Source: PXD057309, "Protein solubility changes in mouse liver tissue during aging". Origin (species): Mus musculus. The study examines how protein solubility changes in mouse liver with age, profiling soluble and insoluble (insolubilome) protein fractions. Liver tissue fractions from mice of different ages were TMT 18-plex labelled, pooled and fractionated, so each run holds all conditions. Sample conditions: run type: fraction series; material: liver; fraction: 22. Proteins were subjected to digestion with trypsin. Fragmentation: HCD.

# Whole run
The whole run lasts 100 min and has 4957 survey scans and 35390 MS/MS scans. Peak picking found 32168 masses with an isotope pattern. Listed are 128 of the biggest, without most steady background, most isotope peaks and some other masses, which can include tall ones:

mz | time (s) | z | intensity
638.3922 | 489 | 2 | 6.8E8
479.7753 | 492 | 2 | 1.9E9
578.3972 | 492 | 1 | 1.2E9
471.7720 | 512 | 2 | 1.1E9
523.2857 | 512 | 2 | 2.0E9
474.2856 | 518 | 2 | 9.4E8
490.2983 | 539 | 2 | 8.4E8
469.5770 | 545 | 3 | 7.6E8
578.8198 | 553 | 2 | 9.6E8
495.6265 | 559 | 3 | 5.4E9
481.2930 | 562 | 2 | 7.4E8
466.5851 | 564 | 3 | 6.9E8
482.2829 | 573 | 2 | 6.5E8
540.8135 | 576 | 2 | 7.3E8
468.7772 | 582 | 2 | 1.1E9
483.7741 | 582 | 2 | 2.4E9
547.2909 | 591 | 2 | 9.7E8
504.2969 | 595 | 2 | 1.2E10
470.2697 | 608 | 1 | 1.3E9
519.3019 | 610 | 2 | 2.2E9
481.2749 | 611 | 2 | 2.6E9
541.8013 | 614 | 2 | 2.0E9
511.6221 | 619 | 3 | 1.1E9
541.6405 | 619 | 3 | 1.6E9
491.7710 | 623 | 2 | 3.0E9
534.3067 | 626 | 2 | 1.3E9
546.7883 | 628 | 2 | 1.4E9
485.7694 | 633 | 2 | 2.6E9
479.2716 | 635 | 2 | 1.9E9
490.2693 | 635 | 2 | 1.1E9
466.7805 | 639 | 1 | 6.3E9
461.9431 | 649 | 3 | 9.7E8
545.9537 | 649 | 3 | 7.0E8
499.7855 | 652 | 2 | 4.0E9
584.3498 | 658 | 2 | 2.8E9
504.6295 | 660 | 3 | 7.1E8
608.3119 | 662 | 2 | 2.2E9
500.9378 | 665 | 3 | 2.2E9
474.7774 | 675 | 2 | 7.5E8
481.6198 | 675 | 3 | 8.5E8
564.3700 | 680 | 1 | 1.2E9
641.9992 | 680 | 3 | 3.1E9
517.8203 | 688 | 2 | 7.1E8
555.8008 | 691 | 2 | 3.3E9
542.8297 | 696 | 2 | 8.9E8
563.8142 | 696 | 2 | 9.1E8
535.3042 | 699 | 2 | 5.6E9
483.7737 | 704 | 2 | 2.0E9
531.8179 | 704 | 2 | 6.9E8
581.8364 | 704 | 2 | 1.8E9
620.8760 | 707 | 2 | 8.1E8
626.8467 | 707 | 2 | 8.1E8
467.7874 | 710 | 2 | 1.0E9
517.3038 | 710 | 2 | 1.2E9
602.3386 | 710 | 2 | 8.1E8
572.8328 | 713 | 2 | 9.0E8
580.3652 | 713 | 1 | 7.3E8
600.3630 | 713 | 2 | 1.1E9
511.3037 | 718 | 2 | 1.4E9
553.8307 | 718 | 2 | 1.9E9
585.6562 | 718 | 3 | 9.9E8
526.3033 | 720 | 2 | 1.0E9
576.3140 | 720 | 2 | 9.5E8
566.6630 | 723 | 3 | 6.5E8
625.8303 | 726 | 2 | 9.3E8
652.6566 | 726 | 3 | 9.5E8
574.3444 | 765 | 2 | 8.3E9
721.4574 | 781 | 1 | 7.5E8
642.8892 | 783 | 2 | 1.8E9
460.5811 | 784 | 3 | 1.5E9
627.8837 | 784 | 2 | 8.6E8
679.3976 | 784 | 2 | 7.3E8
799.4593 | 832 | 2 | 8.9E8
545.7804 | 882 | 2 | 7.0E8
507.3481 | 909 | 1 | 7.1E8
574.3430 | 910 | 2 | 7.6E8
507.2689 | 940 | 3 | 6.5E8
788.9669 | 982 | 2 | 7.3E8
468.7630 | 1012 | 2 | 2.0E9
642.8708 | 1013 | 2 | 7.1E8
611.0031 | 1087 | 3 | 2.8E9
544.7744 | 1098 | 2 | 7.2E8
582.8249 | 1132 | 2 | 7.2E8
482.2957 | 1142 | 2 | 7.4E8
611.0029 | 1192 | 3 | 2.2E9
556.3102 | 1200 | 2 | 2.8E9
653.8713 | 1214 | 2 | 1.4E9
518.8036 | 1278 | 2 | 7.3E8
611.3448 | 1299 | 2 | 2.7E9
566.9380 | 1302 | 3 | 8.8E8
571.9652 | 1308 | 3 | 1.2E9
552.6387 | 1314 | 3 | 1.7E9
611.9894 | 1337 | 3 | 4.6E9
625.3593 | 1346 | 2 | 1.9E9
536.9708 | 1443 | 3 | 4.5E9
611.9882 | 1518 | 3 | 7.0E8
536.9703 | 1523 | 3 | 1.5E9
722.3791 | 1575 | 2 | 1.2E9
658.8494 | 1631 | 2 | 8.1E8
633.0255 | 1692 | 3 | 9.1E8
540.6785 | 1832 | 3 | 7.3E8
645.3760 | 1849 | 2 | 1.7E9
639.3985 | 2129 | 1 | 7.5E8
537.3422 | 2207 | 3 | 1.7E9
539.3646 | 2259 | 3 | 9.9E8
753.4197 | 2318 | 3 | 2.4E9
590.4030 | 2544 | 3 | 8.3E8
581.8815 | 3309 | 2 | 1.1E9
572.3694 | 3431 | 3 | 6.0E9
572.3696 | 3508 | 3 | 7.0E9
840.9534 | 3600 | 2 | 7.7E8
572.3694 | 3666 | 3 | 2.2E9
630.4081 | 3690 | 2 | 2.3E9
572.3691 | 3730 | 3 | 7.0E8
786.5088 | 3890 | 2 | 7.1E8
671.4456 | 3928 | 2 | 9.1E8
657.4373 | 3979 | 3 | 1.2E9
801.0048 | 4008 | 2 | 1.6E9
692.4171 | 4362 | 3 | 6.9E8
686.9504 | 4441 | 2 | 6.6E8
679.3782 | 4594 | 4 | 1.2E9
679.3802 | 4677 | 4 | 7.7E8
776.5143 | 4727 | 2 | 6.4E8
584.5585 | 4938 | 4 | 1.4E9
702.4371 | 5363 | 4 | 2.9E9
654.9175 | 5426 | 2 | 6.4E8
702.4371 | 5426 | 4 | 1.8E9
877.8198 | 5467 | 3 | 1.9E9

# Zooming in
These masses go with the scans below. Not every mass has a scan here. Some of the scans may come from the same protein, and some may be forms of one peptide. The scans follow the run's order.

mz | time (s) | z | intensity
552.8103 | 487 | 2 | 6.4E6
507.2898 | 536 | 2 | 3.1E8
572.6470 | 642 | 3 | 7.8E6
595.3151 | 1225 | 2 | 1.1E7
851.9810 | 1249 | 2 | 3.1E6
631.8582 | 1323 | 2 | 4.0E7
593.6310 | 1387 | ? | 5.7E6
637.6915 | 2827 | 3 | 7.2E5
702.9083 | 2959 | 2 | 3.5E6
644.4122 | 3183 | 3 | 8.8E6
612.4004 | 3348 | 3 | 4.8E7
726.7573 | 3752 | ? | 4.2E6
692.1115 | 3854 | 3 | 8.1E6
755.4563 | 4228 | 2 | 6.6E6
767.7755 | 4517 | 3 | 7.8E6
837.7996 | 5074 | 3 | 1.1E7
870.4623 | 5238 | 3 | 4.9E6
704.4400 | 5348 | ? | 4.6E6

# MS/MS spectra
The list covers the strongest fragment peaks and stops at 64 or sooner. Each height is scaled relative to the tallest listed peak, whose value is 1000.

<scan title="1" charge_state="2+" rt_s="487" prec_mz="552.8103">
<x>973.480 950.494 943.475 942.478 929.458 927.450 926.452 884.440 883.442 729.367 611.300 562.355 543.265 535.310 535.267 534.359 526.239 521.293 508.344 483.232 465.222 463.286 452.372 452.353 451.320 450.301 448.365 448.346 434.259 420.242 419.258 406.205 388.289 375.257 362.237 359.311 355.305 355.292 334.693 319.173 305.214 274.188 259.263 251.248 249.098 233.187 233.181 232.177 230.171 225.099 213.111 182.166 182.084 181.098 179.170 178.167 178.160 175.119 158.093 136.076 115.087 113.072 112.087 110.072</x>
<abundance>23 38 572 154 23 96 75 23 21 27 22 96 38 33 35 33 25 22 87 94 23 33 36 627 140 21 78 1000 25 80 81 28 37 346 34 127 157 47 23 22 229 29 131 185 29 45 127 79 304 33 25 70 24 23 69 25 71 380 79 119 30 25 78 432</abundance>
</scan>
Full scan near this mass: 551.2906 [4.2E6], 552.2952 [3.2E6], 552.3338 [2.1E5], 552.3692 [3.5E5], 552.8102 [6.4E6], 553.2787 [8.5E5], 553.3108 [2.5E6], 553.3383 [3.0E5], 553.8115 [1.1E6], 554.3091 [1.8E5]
Rank 1: [+304.2071]-ASVHSSGR, 0.99
Ion assignments: 110.072 H immonium; 112.087 R-NH3 immonium; 158.093 y1-NH3; 175.119 y1; 305.214 intact tag; 319.173 y3; 406.205 y4; 463.286 b2; 526.239 y5-NH3; 534.359 a3; 543.265 y5; 562.355 b3; 729.367 y7

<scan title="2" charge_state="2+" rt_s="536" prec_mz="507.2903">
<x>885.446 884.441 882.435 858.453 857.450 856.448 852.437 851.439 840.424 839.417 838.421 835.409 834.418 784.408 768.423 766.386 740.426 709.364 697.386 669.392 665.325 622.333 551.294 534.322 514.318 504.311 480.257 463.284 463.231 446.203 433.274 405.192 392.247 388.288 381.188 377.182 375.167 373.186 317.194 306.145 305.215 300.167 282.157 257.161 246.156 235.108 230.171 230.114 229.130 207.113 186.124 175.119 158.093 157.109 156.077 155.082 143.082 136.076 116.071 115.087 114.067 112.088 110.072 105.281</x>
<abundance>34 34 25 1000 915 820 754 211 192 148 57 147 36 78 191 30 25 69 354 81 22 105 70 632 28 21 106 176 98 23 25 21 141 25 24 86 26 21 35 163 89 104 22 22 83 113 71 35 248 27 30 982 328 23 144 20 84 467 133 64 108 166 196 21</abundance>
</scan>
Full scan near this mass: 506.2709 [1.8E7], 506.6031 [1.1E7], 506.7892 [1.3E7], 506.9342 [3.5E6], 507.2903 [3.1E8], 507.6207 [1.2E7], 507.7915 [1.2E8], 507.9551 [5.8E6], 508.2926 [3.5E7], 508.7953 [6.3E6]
Rank 1: [+304.2071]-SAAYAAR, 0.99
Ion assignments: 112.088 R-NH3 immonium; 136.076 Y immonium; 157.109 y1-H2O; 158.093 y1-NH3; 175.119 y1; 229.130 y2-NH3; 246.156 y2; 300.167 y3-NH3; 305.215 intact tag; 306.145 int AAY; 317.194 y3; 377.182 int AAYA; 392.247 b1; 463.231 y4-NH3; 463.284 b2; 480.257 y4; 534.322 b3; 551.294 y5; 622.333 y6; 669.392 a4; 697.386 b4; 740.426 a5; 768.423 b5

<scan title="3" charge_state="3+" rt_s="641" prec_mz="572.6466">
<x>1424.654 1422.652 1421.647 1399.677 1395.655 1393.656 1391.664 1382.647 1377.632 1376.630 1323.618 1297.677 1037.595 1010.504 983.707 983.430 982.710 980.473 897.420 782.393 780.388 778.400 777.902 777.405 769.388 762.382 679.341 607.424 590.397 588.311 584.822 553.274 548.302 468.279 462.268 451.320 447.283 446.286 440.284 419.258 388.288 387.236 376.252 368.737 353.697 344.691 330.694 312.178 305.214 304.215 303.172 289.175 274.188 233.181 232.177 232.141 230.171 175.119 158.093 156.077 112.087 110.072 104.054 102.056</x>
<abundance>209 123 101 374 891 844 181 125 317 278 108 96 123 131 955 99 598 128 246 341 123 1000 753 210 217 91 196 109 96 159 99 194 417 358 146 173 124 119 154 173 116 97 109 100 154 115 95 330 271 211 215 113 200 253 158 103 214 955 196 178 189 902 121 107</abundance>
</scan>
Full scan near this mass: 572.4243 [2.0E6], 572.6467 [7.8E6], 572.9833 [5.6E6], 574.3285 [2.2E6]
Rank 1: [+304.2071]-NEMTAEEK[+304.2071]R, 0.99
Ion assignments: 102.056 E immonium; 104.054 M immonium; 112.087 R-NH3 immonium; 158.093 y1-NH3; 175.119 y1; 304.215 y2²⁺; 305.214 intact tag; 368.737 y3²⁺; 419.258 b1; 548.302 b2; 584.822 y7²⁺; 590.397 y2-NH3; 607.424 y2; 679.341 b3; 762.382 b4-H2O; 780.388 b4; 980.473 b6; 1037.595 y6; 1297.677 y8

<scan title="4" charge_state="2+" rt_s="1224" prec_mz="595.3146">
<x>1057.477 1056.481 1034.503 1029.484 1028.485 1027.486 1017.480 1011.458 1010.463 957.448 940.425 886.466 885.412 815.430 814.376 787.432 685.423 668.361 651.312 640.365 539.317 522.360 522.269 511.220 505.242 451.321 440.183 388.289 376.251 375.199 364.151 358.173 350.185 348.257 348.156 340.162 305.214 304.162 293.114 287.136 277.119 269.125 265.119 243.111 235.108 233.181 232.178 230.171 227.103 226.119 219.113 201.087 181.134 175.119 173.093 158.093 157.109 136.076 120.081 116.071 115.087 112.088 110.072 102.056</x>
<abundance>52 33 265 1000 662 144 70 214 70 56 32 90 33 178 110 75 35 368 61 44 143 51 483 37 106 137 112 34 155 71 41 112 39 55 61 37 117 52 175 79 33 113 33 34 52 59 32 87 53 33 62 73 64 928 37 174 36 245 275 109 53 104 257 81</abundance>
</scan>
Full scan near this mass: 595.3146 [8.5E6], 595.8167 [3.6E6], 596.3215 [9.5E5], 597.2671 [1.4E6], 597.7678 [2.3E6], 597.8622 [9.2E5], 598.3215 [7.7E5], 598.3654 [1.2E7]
Rank 1: [+304.2071]-AYEFAER, 0.99
Ion assignments: 102.056 E immonium; 112.088 R-NH3 immonium; 120.081 F immonium; 136.076 Y immonium; 157.109 y1-H2O; 158.093 y1-NH3; 173.093 int AE-CO; 175.119 y1; 201.087 int AE; 219.113 int FA; 265.119 int YE-CO; 277.119 int EF; 287.136 y2-NH3; 293.114 int YE; 304.162 y2; 305.214 intact tag; 348.156 int EFA; 348.257 a1; 358.173 y3-NH3; 375.199 y3; 376.251 b1; 440.183 int YEF; 505.242 y4-NH3; 511.220 int YEFA; 522.269 y4; 539.317 b2; 640.365 a3; 651.312 y5; 668.361 b3; 787.432 a4; 814.376 y6; 815.430 b4; 886.466 b5

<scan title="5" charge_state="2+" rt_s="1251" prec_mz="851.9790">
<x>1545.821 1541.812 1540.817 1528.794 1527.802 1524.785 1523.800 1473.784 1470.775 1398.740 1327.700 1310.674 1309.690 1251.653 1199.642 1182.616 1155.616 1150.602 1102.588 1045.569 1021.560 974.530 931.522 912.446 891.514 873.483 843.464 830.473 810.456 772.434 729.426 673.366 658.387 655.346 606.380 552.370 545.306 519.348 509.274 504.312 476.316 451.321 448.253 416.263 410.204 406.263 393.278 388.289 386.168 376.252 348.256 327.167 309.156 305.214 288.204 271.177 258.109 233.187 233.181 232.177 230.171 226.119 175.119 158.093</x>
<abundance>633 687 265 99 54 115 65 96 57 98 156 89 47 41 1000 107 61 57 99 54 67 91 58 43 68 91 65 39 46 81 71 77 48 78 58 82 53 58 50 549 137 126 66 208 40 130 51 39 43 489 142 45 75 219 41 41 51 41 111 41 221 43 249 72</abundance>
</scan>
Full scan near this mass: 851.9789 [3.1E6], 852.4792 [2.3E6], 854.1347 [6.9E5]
Rank 1: [+304.2071]-AQPGATTVQEQLR, 0.99
Ion assignments: 158.093 y1-NH3; 175.119 y1; 226.119 int QP; 258.109 int QE; 271.177 y2-NH3; 288.204 y2; 305.214 intact tag; 327.167 int PGAT; 348.256 a1; 376.252 b1; 386.168 int QEQ; 416.263 y3; 476.316 a2; 504.312 b2; 545.306 y4; 658.387 b4; 673.366 y5; 729.426 b5; 772.434 y6; 830.473 b6; 843.464 parent-NH3²⁺; 873.483 y7; 931.522 b7; 974.530 y8; 1045.569 y9; 1102.588 y10; 1182.616 y11-NH3; 1199.642 y11; 1309.690 y12-H2O; 1310.674 y12-NH3; 1327.700 y12

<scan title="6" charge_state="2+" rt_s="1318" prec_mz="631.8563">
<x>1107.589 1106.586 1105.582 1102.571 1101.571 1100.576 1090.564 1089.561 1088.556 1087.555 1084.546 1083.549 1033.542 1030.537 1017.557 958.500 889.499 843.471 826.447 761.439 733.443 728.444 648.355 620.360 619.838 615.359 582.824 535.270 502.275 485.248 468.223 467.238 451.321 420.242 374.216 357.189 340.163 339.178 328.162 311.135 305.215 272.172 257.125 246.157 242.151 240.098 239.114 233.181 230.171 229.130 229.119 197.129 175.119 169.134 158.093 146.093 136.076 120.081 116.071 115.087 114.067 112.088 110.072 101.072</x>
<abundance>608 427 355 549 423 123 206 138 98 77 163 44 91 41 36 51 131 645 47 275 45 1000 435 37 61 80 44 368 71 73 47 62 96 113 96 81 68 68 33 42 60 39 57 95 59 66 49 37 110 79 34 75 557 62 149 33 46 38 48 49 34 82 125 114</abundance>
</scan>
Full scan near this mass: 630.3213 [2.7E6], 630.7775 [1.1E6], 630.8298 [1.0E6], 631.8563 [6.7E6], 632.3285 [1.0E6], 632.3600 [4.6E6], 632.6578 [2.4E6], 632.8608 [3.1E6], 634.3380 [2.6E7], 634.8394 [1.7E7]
Rank 1: [+304.2071]-DDLLQQAR, 0.99
Ion assignments: 101.072 Q immonium; 112.088 R-NH3 immonium; 158.093 y1-NH3; 175.119 y1; 229.119 int DL; 229.130 y2-NH3; 242.151 int LQ; 246.157 y2; 257.125 int QQ; 305.215 intact tag; 328.162 int QQA; 357.189 y3-NH3; 374.216 y3; 420.242 b1; 485.248 y4-NH3; 502.275 y4; 535.270 b2; 615.359 y5; 620.360 a3; 648.355 b3; 728.444 y6; 733.443 a4; 761.439 b4; 826.447 y7-NH3; 843.471 y7; 889.499 b5; 1017.557 b6

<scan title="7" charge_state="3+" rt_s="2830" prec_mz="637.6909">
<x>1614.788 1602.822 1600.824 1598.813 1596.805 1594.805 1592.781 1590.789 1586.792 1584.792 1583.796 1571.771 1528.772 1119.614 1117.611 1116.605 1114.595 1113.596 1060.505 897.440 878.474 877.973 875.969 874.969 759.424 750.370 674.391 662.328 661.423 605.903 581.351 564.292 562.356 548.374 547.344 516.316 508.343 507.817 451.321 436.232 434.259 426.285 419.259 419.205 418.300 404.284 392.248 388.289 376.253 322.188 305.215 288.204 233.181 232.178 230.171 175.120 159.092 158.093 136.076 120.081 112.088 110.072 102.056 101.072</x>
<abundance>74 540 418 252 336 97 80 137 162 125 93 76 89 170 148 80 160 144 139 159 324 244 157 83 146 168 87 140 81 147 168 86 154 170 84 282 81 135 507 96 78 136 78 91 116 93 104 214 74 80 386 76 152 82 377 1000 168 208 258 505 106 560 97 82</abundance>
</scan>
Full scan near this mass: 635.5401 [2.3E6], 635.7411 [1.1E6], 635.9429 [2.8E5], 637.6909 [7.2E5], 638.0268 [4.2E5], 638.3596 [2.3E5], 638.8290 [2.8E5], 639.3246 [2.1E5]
Rank 1: [+304.2071]-NK[+304.2071]YFWQNFR, 0.99
Ion assignments: 101.072 Q immonium; 112.088 R-NH3 immonium; 120.081 F immonium; 136.076 Y immonium; 158.093 y1-NH3; 159.092 W immonium; 175.120 y1; 305.215 intact tag; 322.188 y2; 419.205 y3-NH3; 419.259 b1; 426.285 b2²⁺; 436.232 y3; 507.817 b3²⁺; 564.292 y4; 581.351 b4²⁺; 674.391 b5²⁺; 750.370 y5; 897.440 y6; 1060.505 y7

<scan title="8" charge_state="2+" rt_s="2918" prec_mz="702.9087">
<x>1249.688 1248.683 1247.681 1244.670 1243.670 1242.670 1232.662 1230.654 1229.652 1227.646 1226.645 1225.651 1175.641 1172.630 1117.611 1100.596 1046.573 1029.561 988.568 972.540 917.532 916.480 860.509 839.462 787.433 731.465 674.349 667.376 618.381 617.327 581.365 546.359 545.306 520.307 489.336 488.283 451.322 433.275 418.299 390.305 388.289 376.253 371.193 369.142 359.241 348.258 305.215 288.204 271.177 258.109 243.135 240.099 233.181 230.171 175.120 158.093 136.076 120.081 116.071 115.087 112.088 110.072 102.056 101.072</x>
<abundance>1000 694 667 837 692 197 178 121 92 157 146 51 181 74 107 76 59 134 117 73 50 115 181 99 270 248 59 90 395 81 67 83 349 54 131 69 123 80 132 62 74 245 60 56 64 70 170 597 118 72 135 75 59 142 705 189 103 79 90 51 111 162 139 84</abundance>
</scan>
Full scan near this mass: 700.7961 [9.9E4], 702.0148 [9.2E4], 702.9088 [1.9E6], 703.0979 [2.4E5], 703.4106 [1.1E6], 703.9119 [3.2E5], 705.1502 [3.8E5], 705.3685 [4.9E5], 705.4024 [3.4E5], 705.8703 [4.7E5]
Rank 1: [+304.2071]-ALELEQELR, 0.99
Ion assignments: 101.072 Q immonium; 102.056 E immonium; 112.088 R-NH3 immonium; 158.093 y1-NH3; 175.120 y1; 271.177 y2-NH3; 288.204 y2; 305.215 intact tag; 348.258 a1; 371.193 int LEQ; 376.253 b1; 489.336 b2; 545.306 y4; 618.381 b3; 674.349 y5; 731.465 b4; 787.433 y6; 860.509 b5; 916.480 y7; 988.568 b6; 1029.561 y8; 1117.611 b7

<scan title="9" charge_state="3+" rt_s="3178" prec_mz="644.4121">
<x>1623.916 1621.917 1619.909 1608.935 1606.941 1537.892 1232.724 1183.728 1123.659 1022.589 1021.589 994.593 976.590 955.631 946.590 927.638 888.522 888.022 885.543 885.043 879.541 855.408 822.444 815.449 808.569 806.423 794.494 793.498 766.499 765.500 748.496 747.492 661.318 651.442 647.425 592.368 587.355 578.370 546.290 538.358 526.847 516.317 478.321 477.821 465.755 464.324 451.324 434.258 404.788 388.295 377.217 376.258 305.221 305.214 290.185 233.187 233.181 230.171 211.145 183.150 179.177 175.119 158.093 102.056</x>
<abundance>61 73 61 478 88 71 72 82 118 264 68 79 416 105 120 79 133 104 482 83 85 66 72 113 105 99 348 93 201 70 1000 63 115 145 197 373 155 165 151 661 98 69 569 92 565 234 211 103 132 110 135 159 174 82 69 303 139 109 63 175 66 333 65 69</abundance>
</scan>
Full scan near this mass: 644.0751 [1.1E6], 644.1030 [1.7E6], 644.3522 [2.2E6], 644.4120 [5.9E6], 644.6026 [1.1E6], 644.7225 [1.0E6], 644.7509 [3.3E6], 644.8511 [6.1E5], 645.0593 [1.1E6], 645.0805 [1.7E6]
Rank 1: [+304.2071]-AK[+304.2071]FPMPISK[+304.2071], 0.90
Ion assignments: 376.258 b1; 404.788 b2²⁺; 451.324 y1; 478.321 b3²⁺; 526.847 b4²⁺; 538.358 y2; 592.368 b5²⁺; 651.442 y3; 748.496 y4; 808.569 b2; 879.541 y5; 927.638 a3; 955.631 b3; 976.590 y6; 1123.659 y7; 1183.728 b5

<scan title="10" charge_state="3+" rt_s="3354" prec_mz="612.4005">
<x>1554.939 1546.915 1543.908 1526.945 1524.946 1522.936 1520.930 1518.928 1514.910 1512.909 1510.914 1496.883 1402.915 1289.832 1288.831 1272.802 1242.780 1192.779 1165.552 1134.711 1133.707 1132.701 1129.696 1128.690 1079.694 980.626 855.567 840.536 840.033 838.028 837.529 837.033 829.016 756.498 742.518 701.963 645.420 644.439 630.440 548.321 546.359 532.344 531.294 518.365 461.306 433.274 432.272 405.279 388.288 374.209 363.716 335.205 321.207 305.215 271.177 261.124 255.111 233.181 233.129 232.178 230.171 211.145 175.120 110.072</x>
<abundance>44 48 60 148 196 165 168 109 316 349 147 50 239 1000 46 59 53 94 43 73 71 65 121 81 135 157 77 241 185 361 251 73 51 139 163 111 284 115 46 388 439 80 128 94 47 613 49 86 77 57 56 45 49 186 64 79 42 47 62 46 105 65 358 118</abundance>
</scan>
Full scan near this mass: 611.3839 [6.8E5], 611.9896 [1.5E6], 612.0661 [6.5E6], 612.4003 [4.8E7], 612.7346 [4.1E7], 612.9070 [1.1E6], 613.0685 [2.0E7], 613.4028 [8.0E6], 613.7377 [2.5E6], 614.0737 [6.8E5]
Rank 1: [+304.2071]-QLPLVK[+304.2071]PYLR, 0.99
Ion assignments: 175.120 y1; 211.145 int LP; 233.129 int PY-CO; 261.124 int PY; 271.177 y2-NH3; 305.215 intact tag; 374.209 int PYL; 405.279 a1; 433.274 b1; 518.365 a2; 531.294 y4-NH3; 546.359 b2; 548.321 y4; 644.439 b6²⁺; 645.420 y8²⁺; 701.963 y9²⁺; 742.518 int PLVK[+304.2071]; 756.498 b4; 855.567 b5; 980.626 y5; 1079.694 y6; 1192.779 y7; 1272.802 y8-NH3; 1289.832 y8; 1402.915 y9

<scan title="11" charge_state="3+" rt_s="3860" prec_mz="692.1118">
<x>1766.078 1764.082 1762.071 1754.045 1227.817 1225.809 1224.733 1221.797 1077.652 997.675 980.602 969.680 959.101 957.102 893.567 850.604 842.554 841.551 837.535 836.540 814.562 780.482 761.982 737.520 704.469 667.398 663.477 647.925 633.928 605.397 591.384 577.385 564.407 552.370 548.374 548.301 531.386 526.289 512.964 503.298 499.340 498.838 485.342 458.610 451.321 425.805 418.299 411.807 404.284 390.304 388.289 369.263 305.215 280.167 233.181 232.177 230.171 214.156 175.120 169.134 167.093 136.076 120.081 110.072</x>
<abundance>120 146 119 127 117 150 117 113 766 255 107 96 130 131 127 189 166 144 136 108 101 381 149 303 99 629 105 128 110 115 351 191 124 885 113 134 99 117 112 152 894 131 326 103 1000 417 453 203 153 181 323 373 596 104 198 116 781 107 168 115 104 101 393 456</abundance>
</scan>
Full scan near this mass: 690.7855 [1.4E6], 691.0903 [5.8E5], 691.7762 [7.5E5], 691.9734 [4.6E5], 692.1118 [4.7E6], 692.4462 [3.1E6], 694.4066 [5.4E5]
Rank 1: [+304.2071]-K[+304.2071]LFPSLLDTK[+304.2071], 0.99
Ion assignments: 120.081 F immonium; 305.215 intact tag; 369.263 b1²⁺; 425.805 b2²⁺; 451.321 y1; 499.340 b3²⁺; 526.289 int PSLLD; 552.370 y2; 591.384 b5²⁺; 647.925 b6²⁺; 667.398 y3; 704.469 b7²⁺; 737.520 b1; 761.982 b8²⁺; 780.482 y4; 850.604 b2; 893.567 y5; 969.680 a3; 980.602 y6; 997.675 b3; 1077.652 y7

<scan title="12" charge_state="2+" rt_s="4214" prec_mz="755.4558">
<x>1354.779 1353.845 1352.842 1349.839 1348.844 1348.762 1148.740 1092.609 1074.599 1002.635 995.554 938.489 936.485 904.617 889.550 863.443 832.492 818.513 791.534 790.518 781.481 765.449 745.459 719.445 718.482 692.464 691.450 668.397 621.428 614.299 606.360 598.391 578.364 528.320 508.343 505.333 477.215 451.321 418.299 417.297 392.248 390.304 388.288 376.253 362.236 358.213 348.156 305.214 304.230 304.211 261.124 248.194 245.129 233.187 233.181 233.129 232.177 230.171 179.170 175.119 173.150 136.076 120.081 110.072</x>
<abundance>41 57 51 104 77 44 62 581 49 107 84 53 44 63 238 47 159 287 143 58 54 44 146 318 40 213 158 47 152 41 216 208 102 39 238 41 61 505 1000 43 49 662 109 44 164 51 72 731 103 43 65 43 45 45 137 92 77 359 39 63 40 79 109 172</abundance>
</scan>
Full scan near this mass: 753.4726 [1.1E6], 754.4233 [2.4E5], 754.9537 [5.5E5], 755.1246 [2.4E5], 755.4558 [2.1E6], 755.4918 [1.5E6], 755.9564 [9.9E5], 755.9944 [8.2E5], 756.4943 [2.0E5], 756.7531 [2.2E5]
Rank 1: [+304.2071]-IPYSFFK[+304.2071], 0.99
Ion assignments: 120.081 F immonium; 136.076 Y immonium; 305.214 intact tag; 348.156 int PYS; 390.304 a1; 418.299 b1; 451.321 y1; 598.391 y2; 745.459 y3; 765.449 b4; 832.492 y4; 995.554 y5; 1074.599 y6-H2O; 1092.609 y6
Likely interfering peptide: [+304.2071]-GPFLVALGK[+304.2071] [z=2] - 508.343 y2; 606.360 b3; 621.428 y3; 692.464 y4; 719.445 b4; 791.534 y5; 818.513 b5; 889.550 b6; 904.617 y6; 1002.635 b7; 1148.740 y8

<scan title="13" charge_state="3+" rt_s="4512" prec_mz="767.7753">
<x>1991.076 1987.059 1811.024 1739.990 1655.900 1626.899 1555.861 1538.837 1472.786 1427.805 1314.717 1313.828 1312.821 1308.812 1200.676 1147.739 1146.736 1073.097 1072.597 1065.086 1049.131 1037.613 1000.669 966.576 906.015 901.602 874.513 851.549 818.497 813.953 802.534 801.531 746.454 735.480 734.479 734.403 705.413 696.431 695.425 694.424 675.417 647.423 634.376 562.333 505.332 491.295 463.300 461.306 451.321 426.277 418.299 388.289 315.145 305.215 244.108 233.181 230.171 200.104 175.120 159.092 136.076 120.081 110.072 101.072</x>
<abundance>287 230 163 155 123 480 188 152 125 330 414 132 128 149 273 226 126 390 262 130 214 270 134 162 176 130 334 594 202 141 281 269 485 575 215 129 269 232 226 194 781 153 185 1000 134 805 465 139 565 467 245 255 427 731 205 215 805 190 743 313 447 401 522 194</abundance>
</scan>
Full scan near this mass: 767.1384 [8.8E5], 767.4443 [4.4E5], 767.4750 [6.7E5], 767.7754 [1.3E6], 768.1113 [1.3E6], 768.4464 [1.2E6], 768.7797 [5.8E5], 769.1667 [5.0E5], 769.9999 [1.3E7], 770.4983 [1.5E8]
Rank 1: [+304.2071]-WAIAQLNYADMLK[+304.2071]R, 0.99
Ion assignments: 101.072 Q immonium; 136.076 Y immonium; 159.092 W immonium; 175.120 y1; 200.104 int AQ; 305.215 intact tag; 426.277 y4²⁺; 463.300 a1; 491.295 b1; 562.333 b2; 647.423 a3; 675.417 b3; 746.454 b4; 813.953 y11²⁺; 851.549 y4; 874.513 b5; 906.015 y13²⁺; 966.576 y5; 1037.613 y6; 1200.676 y7; 1314.717 y8; 1427.805 y9; 1538.837 y10-NH3; 1555.861 y10; 1626.899 y11; 1739.990 y12; 1811.024 y13

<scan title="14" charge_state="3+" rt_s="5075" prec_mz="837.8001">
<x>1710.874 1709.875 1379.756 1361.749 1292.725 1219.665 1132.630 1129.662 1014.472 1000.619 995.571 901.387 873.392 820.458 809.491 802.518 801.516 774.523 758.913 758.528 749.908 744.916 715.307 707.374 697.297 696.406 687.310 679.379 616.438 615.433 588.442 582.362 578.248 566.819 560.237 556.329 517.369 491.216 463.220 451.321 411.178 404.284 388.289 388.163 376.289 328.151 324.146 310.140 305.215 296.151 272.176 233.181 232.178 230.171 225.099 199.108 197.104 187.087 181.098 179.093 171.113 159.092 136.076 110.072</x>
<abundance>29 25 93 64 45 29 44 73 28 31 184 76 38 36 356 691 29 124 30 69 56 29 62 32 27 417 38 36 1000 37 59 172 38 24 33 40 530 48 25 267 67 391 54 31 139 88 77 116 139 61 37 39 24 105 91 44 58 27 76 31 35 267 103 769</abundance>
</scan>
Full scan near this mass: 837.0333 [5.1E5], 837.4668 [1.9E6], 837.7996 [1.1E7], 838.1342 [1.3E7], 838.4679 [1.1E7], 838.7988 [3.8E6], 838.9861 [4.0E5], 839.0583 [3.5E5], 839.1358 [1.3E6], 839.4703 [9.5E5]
Rank 1: [+304.2071]-VLVWPTEYSHWINMK[+304.2071], 0.99
Ion assignments: 110.072 H immonium; 136.076 Y immonium; 159.092 W immonium; 171.113 int PT-CO; 181.098 int PT-H2O; 197.104 int SH-CO; 199.108 int PT; 225.099 int SH; 296.151 int HW-CO; 305.215 intact tag; 310.140 int PTE-H2O; 324.146 int HW; 328.151 int PTE; 376.289 a1; 388.163 int YSH; 404.284 b1; 411.178 int SHW; 451.321 y1; 491.216 int PTEY; 517.369 b2; 566.819 y6²⁺; 578.248 int PTEYS; 582.362 y2; 588.442 a3; 616.438 b3; 679.379 y3-NH3; 696.406 y3; 715.307 int PTEYSH; 749.908 b10-H2O²⁺; 758.913 b10²⁺; 774.523 a4; 802.518 b4; 809.491 y4; 995.571 y5; 1000.619 b6; 1129.662 b7; 1132.630 y6; 1219.665 y7; 1292.725 b8; 1361.749 b9-H2O; 1379.756 b9; 1709.875 y11; 1710.874 y11+i

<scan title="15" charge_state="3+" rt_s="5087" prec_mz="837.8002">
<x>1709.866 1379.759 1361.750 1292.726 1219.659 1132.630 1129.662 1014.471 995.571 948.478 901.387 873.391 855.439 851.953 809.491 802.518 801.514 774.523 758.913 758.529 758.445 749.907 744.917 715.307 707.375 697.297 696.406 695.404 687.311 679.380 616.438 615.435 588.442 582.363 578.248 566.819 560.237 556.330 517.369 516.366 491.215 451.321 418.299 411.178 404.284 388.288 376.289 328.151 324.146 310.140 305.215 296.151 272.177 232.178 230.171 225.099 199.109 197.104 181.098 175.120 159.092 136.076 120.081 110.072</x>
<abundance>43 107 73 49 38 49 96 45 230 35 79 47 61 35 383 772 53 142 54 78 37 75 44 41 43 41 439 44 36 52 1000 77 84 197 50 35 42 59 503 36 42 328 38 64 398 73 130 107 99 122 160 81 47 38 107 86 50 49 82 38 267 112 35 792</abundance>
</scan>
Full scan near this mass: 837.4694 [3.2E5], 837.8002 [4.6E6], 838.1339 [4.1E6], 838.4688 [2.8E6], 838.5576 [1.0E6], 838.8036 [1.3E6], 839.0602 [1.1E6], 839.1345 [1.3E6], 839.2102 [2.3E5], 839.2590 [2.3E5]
Same precursor as scan 14 and at about the same time. The peaks in common include scan 14's y2, y3, y4, y5, y6, y6²⁺, y7 and y11.
Rank 1: [+304.2071]-VLVWPTEYSHWINMK[+304.2071], 0.99
Ion assignments: 110.072 H immonium; 136.076 Y immonium; 159.092 W immonium; 181.098 int PT-H2O; 197.104 int SH-CO; 199.109 int PT; 225.099 int SH; 296.151 int HW-CO; 305.215 intact tag; 310.140 int PTE-H2O; 324.146 int HW; 328.151 int PTE; 376.289 a1; 404.284 b1; 411.178 int SHW; 451.321 y1; 491.215 int PTEY; 517.369 b2; 566.819 y6²⁺; 578.248 int PTEYS; 582.363 y2; 588.442 a3; 616.438 b3; 679.380 y3-NH3; 696.406 y3; 715.307 int PTEYSH; 749.907 b10-H2O²⁺; 758.913 b10²⁺; 774.523 a4; 802.518 b4; 809.491 y4; 851.953 b11²⁺; 855.439 y11²⁺; 948.478 y12²⁺; 995.571 y5; 1129.662 b7; 1132.630 y6; 1219.659 y7; 1292.726 b8; 1361.750 b9-H2O; 1379.759 b9; 1709.866 y11

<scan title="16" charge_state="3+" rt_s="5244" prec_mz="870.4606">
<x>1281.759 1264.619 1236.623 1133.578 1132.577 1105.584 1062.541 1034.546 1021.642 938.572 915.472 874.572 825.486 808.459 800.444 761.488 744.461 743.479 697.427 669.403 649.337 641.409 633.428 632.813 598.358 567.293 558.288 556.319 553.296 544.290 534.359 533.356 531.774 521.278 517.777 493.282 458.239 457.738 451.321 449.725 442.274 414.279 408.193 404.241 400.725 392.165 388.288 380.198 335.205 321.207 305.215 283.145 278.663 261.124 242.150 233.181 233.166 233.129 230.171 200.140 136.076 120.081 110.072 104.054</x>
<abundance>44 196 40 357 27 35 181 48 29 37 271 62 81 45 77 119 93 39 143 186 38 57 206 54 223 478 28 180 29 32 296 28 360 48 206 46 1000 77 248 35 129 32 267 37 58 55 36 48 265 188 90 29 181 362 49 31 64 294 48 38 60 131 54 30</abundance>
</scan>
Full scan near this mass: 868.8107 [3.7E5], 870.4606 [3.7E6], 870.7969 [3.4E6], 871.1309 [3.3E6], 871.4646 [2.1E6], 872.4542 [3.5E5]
Rank 1: [+304.2071]-HNIMDFAMPYFIQVM[+15.9949]K[+304.2071], 0.99
Ion assignments: 104.054 M immonium; 110.072 H immonium; 120.081 F immonium; 136.076 Y immonium; 233.129 int PY-CO; 242.150 int IQ; 261.124 int PY; 278.663 b2²⁺; 305.215 intact tag; 335.205 b3²⁺; 392.165 int MPY; 400.725 b4²⁺; 408.193 int PYF; 414.279 a1; 442.274 b1; 449.725 b5-NH3²⁺; 451.321 y1; 458.239 b5²⁺; 521.278 int PYFI; 531.774 b6²⁺; 534.359 y2-CH4SO; 556.319 b2; 558.288 b7-H2O²⁺; 567.293 b7²⁺; 598.358 y2; 632.813 b8²⁺; 633.428 y3-CH4SO; 641.409 a3; 649.337 int PYFIQ; 669.403 b3; 697.427 y3; 761.488 y4-CH4SO; 800.444 b4; 808.459 y4-NH3; 825.486 y4; 874.572 y5-CH4SO; 915.472 b5; 938.572 y5; 1021.642 y6-CH4SO; 1034.546 a6; 1062.541 b6; 1105.584 a7; 1133.578 b7; 1236.623 a8; 1264.619 b8; 1281.759 y8-CH4SO

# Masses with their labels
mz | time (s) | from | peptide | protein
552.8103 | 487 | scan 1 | [+304.2071]-ASVHSSGR | Supt16h
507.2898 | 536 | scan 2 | [+304.2071]-SAAYAAR | Mat1a (or a close relative)
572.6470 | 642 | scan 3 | [+304.2071]-NEMTAEEK[+304.2071]R | Supt16h
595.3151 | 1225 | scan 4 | [+304.2071]-AYEFAER | Cltc
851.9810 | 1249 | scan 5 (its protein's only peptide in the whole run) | [+304.2071]-AQPGATTVQEQLR | Pld4 (rests on one peptide)
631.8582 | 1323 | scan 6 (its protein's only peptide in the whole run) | [+304.2071]-DDLLQQAR | Amfr (rests on one peptide)
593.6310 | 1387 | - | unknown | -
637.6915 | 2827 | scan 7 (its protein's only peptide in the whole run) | [+304.2071]-NK[+304.2071]YFWQNFR | Sash1 (rests on one peptide)
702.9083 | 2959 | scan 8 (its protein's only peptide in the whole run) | [+304.2071]-ALELEQELR | Gpt (rests on one peptide)
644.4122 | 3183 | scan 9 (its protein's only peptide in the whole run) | [+304.2071]-AK[+304.2071]FPMPISK[+304.2071] | Aoc1l3 (rests on one peptide)
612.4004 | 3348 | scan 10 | [+304.2071]-QLPLVK[+304.2071]PYLR | Cltc
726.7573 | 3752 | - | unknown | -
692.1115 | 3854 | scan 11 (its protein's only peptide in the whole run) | [+304.2071]-K[+304.2071]LFPSLLDTK[+304.2071] | Glyat (rests on one peptide)
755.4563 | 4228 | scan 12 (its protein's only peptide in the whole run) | [+304.2071]-IPYSFFK[+304.2071] | Qsox1 (rests on one peptide)
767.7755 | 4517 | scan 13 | [+304.2071]-WAIAQLNYADMLK[+304.2071]R | Dync1h1
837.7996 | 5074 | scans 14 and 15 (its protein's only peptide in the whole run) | [+304.2071]-VLVWPTEYSHWINMK[+304.2071] | Ugt2b1 (rests on one peptide)
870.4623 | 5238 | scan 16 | [+304.2071]-HNIMDFAMPYFIQVM[+15.9949]K[+304.2071] | Cltc
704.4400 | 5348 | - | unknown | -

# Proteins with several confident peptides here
- Scans 1 and 3: 2 peptides of FACT complex subunit SPT16 (Supt16h, Q920B9). These scans cover residues 466-474 and 1022-1029 of its 1047 residues.
- Scans 4, 10 and 16: 3 peptides of Clathrin heavy chain 1 (Cltc, Q68FD5). These scans cover residues 1095-1101, 1444-1453 and 1589-1604 of its 1675 residues.